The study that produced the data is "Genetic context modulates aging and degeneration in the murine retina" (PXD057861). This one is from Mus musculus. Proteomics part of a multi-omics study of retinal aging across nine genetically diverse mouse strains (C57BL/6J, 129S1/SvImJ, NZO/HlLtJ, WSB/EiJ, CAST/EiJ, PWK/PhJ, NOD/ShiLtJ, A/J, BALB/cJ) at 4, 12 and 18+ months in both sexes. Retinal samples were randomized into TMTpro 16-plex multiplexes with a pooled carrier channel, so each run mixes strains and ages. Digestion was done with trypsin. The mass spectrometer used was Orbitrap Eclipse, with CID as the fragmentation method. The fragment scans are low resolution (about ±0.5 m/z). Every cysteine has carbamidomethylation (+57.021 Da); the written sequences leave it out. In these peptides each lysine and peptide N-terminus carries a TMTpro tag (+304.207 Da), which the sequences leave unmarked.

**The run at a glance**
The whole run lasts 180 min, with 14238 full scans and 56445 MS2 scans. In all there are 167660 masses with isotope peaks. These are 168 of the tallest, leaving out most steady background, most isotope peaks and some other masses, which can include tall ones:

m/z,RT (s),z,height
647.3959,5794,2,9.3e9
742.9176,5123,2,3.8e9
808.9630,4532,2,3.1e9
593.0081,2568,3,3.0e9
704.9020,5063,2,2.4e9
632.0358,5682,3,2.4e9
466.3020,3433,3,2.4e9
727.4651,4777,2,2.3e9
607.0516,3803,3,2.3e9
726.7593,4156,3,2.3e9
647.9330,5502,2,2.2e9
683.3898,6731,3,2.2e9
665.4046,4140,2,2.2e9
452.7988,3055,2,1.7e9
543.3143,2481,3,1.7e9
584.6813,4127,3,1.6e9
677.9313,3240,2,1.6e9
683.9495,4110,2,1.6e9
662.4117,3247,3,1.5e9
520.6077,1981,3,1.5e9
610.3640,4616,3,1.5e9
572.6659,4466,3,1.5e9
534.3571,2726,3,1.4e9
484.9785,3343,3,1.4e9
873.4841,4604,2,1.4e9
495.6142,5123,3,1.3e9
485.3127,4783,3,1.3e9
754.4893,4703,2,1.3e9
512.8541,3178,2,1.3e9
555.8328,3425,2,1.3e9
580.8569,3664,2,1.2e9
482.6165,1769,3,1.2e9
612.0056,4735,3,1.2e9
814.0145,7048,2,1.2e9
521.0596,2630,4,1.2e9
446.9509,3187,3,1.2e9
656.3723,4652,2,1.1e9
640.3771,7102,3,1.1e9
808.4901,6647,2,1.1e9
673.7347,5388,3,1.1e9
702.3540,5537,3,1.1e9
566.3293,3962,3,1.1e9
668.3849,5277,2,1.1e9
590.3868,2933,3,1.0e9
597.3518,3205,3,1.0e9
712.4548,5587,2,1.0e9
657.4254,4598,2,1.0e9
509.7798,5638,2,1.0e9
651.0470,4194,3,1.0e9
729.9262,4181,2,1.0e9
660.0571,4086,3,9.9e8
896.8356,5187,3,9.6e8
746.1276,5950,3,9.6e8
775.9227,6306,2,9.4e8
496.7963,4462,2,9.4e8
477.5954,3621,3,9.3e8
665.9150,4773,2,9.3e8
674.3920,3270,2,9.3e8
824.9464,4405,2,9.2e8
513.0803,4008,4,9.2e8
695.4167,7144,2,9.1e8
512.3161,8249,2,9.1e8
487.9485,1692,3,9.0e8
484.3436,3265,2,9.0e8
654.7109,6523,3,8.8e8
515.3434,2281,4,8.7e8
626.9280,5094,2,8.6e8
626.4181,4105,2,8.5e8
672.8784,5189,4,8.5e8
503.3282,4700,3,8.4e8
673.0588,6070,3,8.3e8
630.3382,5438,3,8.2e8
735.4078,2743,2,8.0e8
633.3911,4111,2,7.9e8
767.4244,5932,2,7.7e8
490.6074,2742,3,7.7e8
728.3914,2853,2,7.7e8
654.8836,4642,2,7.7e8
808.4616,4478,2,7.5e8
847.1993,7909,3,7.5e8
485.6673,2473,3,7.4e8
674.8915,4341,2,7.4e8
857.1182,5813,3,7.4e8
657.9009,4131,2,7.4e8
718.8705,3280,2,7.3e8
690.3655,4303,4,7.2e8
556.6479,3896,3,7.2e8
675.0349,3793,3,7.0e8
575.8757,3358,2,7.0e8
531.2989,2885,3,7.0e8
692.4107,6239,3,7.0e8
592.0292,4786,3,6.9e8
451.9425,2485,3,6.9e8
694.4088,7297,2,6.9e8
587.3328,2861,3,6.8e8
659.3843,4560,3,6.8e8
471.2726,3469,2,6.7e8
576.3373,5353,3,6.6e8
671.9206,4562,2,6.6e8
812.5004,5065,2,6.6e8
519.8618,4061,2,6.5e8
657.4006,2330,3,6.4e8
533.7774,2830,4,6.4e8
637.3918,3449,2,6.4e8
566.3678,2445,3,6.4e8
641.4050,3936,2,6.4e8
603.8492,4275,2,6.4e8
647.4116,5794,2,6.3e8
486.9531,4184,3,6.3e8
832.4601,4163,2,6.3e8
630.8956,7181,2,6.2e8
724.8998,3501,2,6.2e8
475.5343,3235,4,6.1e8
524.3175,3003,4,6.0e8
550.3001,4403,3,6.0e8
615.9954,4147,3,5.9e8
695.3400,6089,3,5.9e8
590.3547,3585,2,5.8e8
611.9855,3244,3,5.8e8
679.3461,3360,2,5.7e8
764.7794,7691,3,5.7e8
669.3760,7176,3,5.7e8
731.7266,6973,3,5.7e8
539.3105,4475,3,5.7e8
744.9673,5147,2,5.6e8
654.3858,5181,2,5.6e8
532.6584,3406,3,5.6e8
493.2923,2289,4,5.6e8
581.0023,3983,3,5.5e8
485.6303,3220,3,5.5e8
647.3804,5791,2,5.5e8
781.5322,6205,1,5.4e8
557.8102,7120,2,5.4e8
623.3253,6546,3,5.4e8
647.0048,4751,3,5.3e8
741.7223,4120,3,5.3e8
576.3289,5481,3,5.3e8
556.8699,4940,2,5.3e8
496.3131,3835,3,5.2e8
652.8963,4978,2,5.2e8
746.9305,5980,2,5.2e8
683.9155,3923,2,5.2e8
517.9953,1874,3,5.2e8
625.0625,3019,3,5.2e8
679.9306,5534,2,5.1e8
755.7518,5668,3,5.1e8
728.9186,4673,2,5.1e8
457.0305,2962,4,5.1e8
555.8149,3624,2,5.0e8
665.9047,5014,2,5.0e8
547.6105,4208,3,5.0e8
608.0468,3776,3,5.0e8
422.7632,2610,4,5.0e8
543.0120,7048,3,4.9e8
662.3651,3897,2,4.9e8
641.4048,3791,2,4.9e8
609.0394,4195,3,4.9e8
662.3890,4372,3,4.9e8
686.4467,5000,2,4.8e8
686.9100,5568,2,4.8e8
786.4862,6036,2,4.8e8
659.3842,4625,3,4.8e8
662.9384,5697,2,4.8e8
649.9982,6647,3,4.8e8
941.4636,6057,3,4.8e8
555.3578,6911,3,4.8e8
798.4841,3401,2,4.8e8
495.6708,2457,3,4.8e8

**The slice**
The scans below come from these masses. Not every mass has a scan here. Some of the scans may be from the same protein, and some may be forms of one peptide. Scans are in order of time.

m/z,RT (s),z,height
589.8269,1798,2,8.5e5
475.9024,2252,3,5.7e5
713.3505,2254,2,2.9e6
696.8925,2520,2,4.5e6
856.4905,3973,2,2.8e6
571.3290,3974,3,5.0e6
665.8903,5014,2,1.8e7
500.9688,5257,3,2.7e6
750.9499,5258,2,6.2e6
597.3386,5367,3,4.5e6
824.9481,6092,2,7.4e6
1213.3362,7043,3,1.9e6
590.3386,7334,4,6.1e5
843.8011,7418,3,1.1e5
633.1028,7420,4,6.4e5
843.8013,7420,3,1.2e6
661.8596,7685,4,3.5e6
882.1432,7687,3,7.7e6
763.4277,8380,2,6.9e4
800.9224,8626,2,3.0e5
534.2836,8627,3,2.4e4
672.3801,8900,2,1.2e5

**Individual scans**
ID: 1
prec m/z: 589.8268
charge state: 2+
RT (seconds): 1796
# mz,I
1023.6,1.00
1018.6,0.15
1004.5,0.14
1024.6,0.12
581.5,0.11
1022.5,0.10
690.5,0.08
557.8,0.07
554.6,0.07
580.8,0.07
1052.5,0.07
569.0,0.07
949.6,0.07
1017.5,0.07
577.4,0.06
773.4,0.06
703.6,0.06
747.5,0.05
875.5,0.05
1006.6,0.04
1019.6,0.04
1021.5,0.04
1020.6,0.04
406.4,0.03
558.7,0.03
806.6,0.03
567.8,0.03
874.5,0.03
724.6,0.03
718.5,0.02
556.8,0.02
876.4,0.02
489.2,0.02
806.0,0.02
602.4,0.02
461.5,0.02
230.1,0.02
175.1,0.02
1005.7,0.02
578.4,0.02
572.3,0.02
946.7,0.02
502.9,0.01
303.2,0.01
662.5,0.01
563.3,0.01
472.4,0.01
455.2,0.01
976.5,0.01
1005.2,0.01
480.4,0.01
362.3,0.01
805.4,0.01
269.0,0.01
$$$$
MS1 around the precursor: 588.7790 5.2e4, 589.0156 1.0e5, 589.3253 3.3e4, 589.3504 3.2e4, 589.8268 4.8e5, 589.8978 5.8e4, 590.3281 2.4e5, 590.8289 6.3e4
Rank 1: TGNIGQER - 99%
Source protein: Spectrin beta chain, non-erythrocytic 1 (Sptbn1, Q62261)
Peak annotations: 175.1 is y1, 406.4 is b1, 489.2 is y4, 577.4 is b3, 578.4 is b3 isotope, 690.5 is b4, 747.5 is b5, 773.4 is y7, 875.5 is b6, 876.4 is b6 isotope, 1004.5 is b7

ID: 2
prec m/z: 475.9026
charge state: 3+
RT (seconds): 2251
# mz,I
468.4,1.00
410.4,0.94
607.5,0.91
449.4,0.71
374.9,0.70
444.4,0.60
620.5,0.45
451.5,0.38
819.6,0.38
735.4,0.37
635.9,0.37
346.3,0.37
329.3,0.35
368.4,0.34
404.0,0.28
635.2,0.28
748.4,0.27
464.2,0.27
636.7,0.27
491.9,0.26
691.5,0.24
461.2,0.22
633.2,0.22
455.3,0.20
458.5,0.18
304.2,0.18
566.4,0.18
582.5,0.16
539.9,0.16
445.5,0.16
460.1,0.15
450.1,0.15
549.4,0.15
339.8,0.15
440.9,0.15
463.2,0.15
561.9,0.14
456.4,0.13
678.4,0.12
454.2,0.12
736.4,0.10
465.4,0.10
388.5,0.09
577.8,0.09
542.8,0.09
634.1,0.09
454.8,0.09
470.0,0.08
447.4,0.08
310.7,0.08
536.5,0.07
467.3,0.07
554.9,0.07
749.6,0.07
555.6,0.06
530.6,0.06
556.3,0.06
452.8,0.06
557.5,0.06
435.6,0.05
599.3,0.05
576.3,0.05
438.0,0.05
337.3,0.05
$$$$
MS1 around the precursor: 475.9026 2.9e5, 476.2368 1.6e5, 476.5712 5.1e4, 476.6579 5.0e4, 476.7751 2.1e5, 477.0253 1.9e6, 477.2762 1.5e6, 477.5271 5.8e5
Rank 1: GEEAGAYDGPR - 99%
Source protein: Protein disulfide-isomerase A3 (Pdia3, P27773)
Peak annotations: 304.2 is y5 2+, 329.3 is y3, 339.8 is y6 2+, 368.4 is y7 2+, 374.9 is b5 2+, 404.0 is y8 2+, 410.4 is b6 2+, 444.4 is y4, 445.5 is y4 isotope, 468.4 is y9 2+, 491.9 is b7 2+, 549.4 is b8 2+, 577.8 is b9 2+, 607.5 is y5, 620.5 is b3, 678.4 is y6, 691.5 is b4, 735.4 is y7, 736.4 is y7 isotope, 748.4 is b5, 749.6 is b5 isotope, 819.6 is b6

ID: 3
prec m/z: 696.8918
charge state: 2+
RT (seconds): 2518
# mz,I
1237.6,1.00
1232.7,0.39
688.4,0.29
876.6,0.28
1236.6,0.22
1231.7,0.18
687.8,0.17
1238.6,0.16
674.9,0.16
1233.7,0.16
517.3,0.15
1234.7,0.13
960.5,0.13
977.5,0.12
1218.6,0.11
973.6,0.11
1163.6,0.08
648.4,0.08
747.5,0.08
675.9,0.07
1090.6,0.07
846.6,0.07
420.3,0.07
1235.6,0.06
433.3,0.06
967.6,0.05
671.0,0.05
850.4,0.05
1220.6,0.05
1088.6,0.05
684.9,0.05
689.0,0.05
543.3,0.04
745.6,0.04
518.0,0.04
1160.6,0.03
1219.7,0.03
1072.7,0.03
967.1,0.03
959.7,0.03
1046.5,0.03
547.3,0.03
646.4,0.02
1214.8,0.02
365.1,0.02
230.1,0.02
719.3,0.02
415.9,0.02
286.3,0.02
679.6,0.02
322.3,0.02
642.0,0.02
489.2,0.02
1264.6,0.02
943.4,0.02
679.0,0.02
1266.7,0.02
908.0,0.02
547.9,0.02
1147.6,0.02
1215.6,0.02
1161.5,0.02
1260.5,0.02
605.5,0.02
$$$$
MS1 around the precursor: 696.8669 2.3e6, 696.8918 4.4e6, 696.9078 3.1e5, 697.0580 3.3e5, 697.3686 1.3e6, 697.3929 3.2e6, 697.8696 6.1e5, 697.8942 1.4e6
Rank 1: QNTVETLQR - 99%
Source protein: Spectrin beta chain, non-erythrocytic 1 (Sptbn1, Q62261)
Peak annotations: 433.3 is b1, 517.3 is y4, 547.3 is b2, 646.4 is y5, 648.4 is b3, 687.8 is p-H2O 2+, 745.6 is y6, 747.5 is b4, 846.6 is y7, 876.6 is b5, 960.5 is y8, 977.5 is b6, 1072.7 is b7-H2O, 1090.6 is b7, 1218.6 is b8, 1219.7 is b8 isotope

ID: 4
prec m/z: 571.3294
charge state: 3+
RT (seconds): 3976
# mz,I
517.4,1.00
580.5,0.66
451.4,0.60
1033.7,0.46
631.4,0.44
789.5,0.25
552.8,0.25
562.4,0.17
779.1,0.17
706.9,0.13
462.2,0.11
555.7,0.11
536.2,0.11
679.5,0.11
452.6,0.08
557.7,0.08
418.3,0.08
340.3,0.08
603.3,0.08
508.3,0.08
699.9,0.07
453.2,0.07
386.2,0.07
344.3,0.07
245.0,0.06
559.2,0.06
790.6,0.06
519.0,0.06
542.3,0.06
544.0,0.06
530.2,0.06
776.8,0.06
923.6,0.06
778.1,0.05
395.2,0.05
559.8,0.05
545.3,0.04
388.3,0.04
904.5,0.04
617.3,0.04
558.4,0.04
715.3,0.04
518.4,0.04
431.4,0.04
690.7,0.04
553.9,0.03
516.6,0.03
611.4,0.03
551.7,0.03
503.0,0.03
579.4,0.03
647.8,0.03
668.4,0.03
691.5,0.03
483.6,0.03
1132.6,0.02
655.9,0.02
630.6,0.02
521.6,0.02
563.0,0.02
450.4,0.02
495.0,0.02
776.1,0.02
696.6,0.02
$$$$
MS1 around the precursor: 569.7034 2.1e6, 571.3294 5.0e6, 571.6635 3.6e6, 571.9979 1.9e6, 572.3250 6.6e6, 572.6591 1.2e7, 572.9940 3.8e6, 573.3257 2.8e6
Rank 1: IGQSVDEVEK - 99%
Source protein: Spectrin beta chain, non-erythrocytic 1 (Sptbn1, Q62261)
Peak annotations: 418.3 is b1, 451.4 is y1, 452.6 is y1 isotope, 462.2 is y5 2+, 517.4 is b7 2+, 555.7 is y7 2+, 557.7 is b8-H2O 2+, 562.4 is y2-H2O, 580.5 is y2, 603.3 is b3, 631.4 is b9 2+, 679.5 is y3, 789.5 is b5, 790.6 is b5 isotope, 904.5 is b6, 923.6 is y5, 1033.7 is b7, 1132.6 is b8

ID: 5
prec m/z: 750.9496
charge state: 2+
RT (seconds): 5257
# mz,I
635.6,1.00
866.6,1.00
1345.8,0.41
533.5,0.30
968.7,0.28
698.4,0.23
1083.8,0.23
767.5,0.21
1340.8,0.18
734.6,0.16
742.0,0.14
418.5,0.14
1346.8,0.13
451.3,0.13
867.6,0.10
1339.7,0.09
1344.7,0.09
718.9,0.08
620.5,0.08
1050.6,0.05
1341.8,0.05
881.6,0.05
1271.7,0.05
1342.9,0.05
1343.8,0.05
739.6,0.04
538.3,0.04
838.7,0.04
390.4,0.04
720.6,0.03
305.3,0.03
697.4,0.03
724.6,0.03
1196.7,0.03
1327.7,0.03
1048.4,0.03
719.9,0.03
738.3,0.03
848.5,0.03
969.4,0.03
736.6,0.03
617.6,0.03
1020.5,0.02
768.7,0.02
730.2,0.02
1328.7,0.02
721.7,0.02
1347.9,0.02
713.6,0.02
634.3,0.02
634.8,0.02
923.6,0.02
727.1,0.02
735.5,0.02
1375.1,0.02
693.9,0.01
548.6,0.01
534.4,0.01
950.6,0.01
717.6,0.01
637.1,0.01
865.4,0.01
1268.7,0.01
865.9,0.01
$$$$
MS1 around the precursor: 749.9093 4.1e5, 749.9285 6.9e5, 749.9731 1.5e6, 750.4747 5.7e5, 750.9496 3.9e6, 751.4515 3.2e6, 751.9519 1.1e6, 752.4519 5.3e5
Rank 1: IDSFVPSK - 99%
Source protein: Dihydrolipoyllysine-residue acetyltransferase component of pyruvate dehydrogenase complex, mitochondrial (Dlat, Q8BMF4)
Peak annotations: 390.4 is a1, 418.5 is b1, 451.3 is y1, 533.5 is b2, 534.4 is b2 isotope, 617.6 is y3-H2O, 620.5 is b3, 635.6 is y3, 734.6 is y4, 735.5 is y4 isotope, 739.6 is a4, 742.0 is p-H2O 2+, 767.5 is b4, 768.7 is b4 isotope, 838.7 is a5, 848.5 is b5-H2O, 866.6 is b5, 867.6 is b5 isotope, 881.6 is y5, 968.7 is y6, 1050.6 is b7, 1083.8 is y7

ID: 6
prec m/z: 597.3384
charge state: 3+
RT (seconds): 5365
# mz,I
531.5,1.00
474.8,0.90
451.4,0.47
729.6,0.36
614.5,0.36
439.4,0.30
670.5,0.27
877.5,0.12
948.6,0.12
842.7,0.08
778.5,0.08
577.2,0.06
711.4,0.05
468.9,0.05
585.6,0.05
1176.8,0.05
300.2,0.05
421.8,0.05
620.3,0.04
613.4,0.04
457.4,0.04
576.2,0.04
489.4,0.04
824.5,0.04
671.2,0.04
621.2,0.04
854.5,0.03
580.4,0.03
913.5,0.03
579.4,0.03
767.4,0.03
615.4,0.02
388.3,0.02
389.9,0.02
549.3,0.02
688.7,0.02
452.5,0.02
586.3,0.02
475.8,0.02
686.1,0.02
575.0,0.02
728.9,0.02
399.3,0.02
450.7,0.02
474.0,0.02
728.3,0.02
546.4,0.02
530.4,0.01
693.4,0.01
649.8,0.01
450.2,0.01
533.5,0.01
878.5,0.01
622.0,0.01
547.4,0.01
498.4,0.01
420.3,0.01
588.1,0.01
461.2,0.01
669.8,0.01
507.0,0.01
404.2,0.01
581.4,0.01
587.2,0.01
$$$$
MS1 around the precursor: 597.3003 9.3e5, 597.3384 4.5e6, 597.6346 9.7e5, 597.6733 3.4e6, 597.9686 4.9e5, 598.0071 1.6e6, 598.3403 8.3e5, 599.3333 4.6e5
Rank 1: AICEVALDYK - 99%
Source protein: Spectrin beta chain, non-erythrocytic 1 (Sptbn1, Q62261)
Peak annotations: 421.8 is y4 2+, 439.4 is b5 2+, 451.4 is y1, 452.5 is y1 isotope, 457.4 is y5 2+, 474.8 is b6 2+, 489.4 is b2, 531.5 is b7 2+, 614.5 is y2, 615.4 is y2 isotope, 670.5 is b9 2+, 711.4 is y3-H2O, 729.6 is y3, 778.5 is b4, 824.5 is y4-H2O, 842.7 is y4, 877.5 is b5, 878.5 is b5 isotope, 913.5 is y5, 948.6 is b6, 1176.8 is b8

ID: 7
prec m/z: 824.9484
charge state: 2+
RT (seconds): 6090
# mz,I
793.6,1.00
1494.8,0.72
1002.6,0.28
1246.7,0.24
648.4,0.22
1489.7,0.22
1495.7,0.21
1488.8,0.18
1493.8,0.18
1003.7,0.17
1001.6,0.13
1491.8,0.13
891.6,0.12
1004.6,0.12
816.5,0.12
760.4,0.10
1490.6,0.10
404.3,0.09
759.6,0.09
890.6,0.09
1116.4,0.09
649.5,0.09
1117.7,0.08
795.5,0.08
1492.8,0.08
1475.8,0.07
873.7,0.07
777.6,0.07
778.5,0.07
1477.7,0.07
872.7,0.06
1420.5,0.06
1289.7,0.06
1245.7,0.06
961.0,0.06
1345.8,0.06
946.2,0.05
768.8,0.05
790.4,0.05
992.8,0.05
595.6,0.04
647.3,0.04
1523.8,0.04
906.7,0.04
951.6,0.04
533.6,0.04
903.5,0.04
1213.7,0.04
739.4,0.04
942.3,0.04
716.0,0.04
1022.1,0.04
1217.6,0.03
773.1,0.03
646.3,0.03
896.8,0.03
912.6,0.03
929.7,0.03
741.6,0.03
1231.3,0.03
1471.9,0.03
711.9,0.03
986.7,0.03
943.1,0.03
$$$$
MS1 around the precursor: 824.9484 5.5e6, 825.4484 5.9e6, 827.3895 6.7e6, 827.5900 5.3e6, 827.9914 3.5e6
Rank 1: VEDEILWVGER - 99%
Source protein: Spectrin beta chain, non-erythrocytic 1 (Sptbn1, Q62261)
Peak annotations: 404.3 is b1, 648.4 is b3, 649.5 is b3 isotope, 741.6 is y6-H2O, 759.6 is y6 or b4-H2O, 777.6 is b4, 890.6 is b5, 1001.6 is y8, 1003.7 is b6, 1004.6 is b6 isotope, 1116.4 is y9, 1245.7 is y10, 1345.8 is b9

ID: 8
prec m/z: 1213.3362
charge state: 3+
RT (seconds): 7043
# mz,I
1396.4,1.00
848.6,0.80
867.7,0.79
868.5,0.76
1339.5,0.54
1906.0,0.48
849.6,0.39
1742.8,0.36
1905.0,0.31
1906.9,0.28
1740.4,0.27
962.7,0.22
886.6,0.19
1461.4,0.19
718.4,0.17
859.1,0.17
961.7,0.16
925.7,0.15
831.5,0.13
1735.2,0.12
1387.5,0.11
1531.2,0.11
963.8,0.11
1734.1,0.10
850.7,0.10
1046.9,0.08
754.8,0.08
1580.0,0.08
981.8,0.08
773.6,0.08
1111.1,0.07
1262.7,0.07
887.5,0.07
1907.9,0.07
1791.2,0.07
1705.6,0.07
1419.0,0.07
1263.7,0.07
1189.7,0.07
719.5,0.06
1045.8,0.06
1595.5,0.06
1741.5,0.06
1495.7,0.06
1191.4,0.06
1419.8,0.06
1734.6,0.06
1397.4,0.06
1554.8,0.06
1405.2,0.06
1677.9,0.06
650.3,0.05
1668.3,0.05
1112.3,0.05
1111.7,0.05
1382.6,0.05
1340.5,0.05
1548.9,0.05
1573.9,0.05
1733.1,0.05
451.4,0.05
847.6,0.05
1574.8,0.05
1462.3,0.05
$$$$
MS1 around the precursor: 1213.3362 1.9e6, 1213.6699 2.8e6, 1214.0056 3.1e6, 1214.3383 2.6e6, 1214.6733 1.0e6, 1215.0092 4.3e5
Rank 1: NIADLMTQAGVEELDPENKIPTAQK - 99%
Source protein: Heat shock factor-binding protein 1 (Hsbp1, Q9CQZ1)
Peak annotations: 451.4 is y1, 650.3 is y3, 718.4 is b4, 719.5 is b4 isotope, 754.8 is y8 2+, 831.5 is b5, 848.6 is y5, 849.6 is y5 isotope, 859.1 is y18 3+, 867.7 is y10 2+, 886.6 is b14-H2O 2+, 961.7 is y6, 962.7 is b6, 963.8 is b6 isotope, 981.8 is y12 2+, 1262.7 is b9, 1263.7 is b9 isotope, 1339.5 is b19 2+, 1387.5 is b20-NH3 2+, 1734.1 is y10, 1905.0 is b15

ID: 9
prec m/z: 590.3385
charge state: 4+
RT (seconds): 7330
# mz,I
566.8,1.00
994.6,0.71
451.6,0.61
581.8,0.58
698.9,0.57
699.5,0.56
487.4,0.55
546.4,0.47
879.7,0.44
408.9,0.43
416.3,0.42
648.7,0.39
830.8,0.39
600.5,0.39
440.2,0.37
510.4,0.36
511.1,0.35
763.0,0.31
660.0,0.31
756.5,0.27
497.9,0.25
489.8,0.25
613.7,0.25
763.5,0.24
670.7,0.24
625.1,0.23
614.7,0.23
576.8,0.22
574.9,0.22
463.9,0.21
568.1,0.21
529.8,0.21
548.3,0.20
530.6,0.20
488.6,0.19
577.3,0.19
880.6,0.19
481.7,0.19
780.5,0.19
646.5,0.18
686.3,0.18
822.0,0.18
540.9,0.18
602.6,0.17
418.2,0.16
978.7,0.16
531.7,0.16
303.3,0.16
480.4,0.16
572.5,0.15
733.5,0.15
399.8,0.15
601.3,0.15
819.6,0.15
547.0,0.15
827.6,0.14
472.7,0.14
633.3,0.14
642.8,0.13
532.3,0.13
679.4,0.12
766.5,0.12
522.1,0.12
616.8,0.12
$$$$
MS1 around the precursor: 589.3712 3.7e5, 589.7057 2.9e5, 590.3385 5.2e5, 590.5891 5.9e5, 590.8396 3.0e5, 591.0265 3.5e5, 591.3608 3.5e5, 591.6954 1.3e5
Rank 1: VIESTQGLGNDLAGVLALQR - 99%
Source protein: a variant or close relative of Spectrin beta chain, non-erythrocytic 1 (Sptbn1, Q62261)
Peak annotations: 303.3 is y2, 416.3 is y3, 487.4 is y4, 600.5 is y5, 601.3 is y5 isotope, 646.5 is b3, 670.7 is y13 2+, 698.9 is y14 2+, 699.5 is y6, 733.5 is b4, 756.5 is y7, 763.0 is y15 2+, 766.5 is b12 2+, 827.6 is y8, 830.8 is b14 2+

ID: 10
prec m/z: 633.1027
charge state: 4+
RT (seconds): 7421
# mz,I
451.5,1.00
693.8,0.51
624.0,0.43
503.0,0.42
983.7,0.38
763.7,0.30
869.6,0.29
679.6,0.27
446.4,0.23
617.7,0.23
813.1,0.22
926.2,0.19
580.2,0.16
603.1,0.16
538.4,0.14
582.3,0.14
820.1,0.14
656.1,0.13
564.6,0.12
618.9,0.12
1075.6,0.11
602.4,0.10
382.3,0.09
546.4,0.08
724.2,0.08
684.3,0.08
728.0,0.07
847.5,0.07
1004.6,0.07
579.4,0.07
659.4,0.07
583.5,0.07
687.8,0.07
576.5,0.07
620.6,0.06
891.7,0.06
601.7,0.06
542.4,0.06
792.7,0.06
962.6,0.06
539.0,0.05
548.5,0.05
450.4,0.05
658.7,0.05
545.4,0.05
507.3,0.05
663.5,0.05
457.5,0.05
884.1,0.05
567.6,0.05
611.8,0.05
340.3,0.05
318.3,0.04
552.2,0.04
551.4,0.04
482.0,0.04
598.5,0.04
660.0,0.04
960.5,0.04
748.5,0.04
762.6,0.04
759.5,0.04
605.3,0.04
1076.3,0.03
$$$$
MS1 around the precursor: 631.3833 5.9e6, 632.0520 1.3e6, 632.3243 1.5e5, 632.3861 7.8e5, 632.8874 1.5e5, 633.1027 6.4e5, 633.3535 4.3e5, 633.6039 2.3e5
Rank 1: AMQQQLAEYQELLDIK - 99%
Source protein: Lamin-B2 (Lmnb2, P21619)
Peak annotations: 340.3 is y3 2+, 382.3 is b4 2+, 446.4 is b5 2+, 451.5 is y1, 503.0 is b6 2+, 538.4 is b7 2+, 546.4 is y2-H2O, 564.6 is y2, 582.3 is y7 2+, 603.1 is b8 2+, 663.5 is y8 2+, 679.6 is y3, 748.5 is b10 2+, 763.7 is y10 2+, 792.7 is y4, 813.1 is b11 2+, 820.1 is y11 2+, 869.6 is b12 2+, 926.2 is b13 2+, 983.7 is b14 2+, 1075.6 is b7

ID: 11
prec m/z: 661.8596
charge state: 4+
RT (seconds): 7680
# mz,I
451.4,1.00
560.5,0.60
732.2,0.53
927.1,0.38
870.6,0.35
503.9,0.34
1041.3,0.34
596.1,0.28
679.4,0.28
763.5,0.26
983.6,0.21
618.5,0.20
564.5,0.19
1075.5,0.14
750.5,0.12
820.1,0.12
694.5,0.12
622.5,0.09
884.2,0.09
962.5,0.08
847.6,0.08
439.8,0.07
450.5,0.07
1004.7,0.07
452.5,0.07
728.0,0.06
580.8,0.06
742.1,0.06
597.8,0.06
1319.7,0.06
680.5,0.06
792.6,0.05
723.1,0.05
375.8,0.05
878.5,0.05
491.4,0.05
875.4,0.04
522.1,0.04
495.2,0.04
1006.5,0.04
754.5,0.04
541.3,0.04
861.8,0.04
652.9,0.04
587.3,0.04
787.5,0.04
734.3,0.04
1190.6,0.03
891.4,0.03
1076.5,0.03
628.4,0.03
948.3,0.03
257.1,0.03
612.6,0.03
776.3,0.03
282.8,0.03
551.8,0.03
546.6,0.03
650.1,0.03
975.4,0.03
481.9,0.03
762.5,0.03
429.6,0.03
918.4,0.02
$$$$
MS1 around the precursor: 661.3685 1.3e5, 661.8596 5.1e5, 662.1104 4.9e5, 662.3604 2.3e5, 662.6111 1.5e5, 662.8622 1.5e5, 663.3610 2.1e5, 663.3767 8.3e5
Against scan 10, this peptide measures about 115.03 Da heavier. Shared peaks include scan 10's y1, y2, y3, y4, y10 2+ and y11 2+. Shifted by that mass, divided by the ion's charge: scan 10's b5 2+ to 503.9 (b6 2+ here), b6 2+ to 560.5 (b7 2+ here), b7 to 1190.6 (b8 here), b7 2+ to 596.1 (b8 2+ here), b11 2+ to 870.6 (b12 2+ here).
Rank 1: DAMQQQLAEYQELLDIK - 99%
Source protein: Lamin-B2 (Lmnb2, P21619)
Peak annotations: 282.8 is y2 2+, 451.4 is y1, 452.5 is y1 isotope, 491.4 is b2, 503.9 is b6 2+, 560.5 is b7 2+, 564.5 is y2, 596.1 is b8 2+, 622.5 is b3, 679.4 is y3, 680.5 is y3 isotope, 728.0 is y9 2+, 742.1 is b10 2+, 750.5 is b4, 763.5 is y10 2+, 792.6 is y4, 820.1 is y11 2+, 870.6 is b12 2+, 878.5 is b5, 884.2 is y12 2+, 927.1 is b13 2+, 948.3 is y13 2+, 983.6 is b14 2+, 1006.5 is b6, 1041.3 is b15 2+, 1190.6 is b8, 1319.7 is b9

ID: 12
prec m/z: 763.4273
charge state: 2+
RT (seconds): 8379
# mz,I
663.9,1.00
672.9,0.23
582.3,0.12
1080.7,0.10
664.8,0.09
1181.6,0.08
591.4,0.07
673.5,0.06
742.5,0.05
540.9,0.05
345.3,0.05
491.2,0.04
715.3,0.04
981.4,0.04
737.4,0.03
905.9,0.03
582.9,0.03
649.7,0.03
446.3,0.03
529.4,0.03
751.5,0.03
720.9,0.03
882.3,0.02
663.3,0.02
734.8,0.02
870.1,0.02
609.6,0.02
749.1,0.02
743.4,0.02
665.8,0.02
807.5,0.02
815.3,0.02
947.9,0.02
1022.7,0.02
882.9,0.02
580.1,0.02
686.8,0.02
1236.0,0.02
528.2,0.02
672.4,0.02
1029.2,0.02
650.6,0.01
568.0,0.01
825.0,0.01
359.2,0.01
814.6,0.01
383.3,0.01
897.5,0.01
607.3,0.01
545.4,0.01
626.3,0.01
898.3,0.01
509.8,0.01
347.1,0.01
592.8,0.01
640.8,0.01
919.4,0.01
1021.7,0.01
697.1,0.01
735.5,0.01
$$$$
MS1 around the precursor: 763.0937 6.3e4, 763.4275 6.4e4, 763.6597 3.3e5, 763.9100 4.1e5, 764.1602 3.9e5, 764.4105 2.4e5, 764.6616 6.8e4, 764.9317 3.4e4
Rank 1: SIITYVVTYY - 90%
Source protein: Spectrin beta chain, non-erythrocytic 1 (Sptbn1, Q62261)
Peak annotations: 345.3 is y2, 446.3 is y3, 882.3 is b5, 981.4 is b6, 1080.7 is b7, 1181.6 is b8

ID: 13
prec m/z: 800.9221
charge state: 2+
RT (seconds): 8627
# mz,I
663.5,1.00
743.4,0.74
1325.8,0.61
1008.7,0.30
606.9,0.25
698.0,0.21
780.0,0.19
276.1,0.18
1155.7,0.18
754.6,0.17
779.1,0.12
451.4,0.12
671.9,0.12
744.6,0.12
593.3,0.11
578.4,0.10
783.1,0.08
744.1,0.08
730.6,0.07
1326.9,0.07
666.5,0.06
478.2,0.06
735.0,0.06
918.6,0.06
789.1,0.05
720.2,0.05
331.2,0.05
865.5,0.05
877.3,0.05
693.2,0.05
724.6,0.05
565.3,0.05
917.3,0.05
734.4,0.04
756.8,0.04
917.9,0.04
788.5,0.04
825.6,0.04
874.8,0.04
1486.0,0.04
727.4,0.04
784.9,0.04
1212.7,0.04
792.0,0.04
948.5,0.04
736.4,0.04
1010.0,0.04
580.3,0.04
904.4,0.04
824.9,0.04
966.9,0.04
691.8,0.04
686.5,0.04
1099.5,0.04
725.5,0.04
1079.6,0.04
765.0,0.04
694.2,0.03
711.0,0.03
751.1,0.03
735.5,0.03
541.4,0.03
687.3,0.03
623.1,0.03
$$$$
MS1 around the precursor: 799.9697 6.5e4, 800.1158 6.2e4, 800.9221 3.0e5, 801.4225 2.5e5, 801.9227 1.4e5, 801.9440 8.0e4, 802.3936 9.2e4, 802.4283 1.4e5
Rank 1: FIQDSIFGLCP - 99%
Source protein: Protein disulfide-isomerase A3 (Pdia3, P27773)
Peak annotations: 276.1 is y2, 565.3 is b2, 593.3 is y5, 792.0 is p-H2O 2+, 1008.7 is b6, 1155.7 is b7, 1212.7 is b8, 1325.8 is b9, 1326.9 is b9 isotope, 1486.0 is b10

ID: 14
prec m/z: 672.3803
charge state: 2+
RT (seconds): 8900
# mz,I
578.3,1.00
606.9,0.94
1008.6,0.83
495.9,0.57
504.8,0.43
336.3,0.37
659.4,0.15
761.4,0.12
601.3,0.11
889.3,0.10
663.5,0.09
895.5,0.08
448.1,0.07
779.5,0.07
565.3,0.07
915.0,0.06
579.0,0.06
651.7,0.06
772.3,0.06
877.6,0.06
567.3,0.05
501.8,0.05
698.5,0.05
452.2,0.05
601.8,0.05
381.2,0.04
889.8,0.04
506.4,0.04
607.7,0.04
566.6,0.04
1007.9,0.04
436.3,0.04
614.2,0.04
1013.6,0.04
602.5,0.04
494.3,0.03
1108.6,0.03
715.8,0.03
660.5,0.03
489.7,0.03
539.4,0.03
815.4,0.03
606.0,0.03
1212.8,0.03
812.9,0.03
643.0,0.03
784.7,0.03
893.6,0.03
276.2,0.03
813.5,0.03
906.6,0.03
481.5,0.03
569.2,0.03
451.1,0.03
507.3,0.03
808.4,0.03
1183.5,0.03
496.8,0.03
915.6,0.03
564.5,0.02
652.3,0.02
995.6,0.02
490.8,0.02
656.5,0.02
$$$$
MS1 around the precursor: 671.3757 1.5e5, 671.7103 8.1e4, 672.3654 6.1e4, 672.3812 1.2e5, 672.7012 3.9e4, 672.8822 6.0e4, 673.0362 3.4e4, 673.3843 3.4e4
Compared with scan 13, the neutral mass is about 257.08 Da lighter. The peaks in common include scan 13's b2, b6 and b8. Shifted by that mass: scan 13's y5 to 336.3 (y3 here).
Rank 1: FIQDSIFGL - 99%
Source protein: Protein disulfide-isomerase A3 (Pdia3, P27773)
Peak annotations: 336.3 is y3, 452.2 is b1, 565.3 is b2, 663.5 is p-H2O 2+, 761.4 is y7-H2O, 779.5 is y7, 808.4 is b4, 877.6 is b5-H2O, 895.5 is b5, 1008.6 is b6, 1212.8 is b8

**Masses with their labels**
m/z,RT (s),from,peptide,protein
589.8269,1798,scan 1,TGNIGQER,Sptbn1
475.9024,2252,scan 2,GEEAGAYDGPR,Pdia3
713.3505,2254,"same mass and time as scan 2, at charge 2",GEEAGAYDGPR,Pdia3
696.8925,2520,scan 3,QNTVETLQR,Sptbn1
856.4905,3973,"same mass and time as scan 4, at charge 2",IGQSVDEVEK,Sptbn1
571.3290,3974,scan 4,IGQSVDEVEK,Sptbn1
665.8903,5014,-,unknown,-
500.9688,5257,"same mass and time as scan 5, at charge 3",IDSFVPSK,Dlat
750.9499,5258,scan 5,IDSFVPSK,Dlat
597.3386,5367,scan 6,AICEVALDYK,Sptbn1
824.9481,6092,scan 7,VEDEILWVGER,Sptbn1
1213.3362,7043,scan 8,NIADLMTQAGVEELDPENKIPTAQK,Hsbp1
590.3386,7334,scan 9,VIESTQGLGNDLAGVLALQR,a variant or close relative of Sptbn1
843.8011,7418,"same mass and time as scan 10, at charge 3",AMQQQLAEYQELLDIK,Lmnb2
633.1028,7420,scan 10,AMQQQLAEYQELLDIK,Lmnb2
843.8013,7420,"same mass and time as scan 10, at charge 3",AMQQQLAEYQELLDIK,Lmnb2
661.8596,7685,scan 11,DAMQQQLAEYQELLDIK,Lmnb2
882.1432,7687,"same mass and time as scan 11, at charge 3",DAMQQQLAEYQELLDIK,Lmnb2
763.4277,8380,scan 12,SIITYVVTYY,Sptbn1
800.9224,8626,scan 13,FIQDSIFGLCP,Pdia3
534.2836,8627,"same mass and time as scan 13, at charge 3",FIQDSIFGLCP,Pdia3
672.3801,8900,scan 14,FIQDSIFGL,Pdia3

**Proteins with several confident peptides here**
- Scans 1, 3, 4, 6, 7, 9 and 12: 7 peptides of Spectrin beta chain, non-erythrocytic 1 (Sptbn1, Q62261) or of its close relatives.
- Scans 2, 13 and 14: 3 peptides of Protein disulfide-isomerase A3 (Pdia3, P27773). These scans cover residues 109-119 and 235-245 of its 505 residues.
- Scans 10 and 11: 2 peptides of Lamin-B2 (Lmnb2, P21619). These scans cover residues 343-359 of its 596 residues.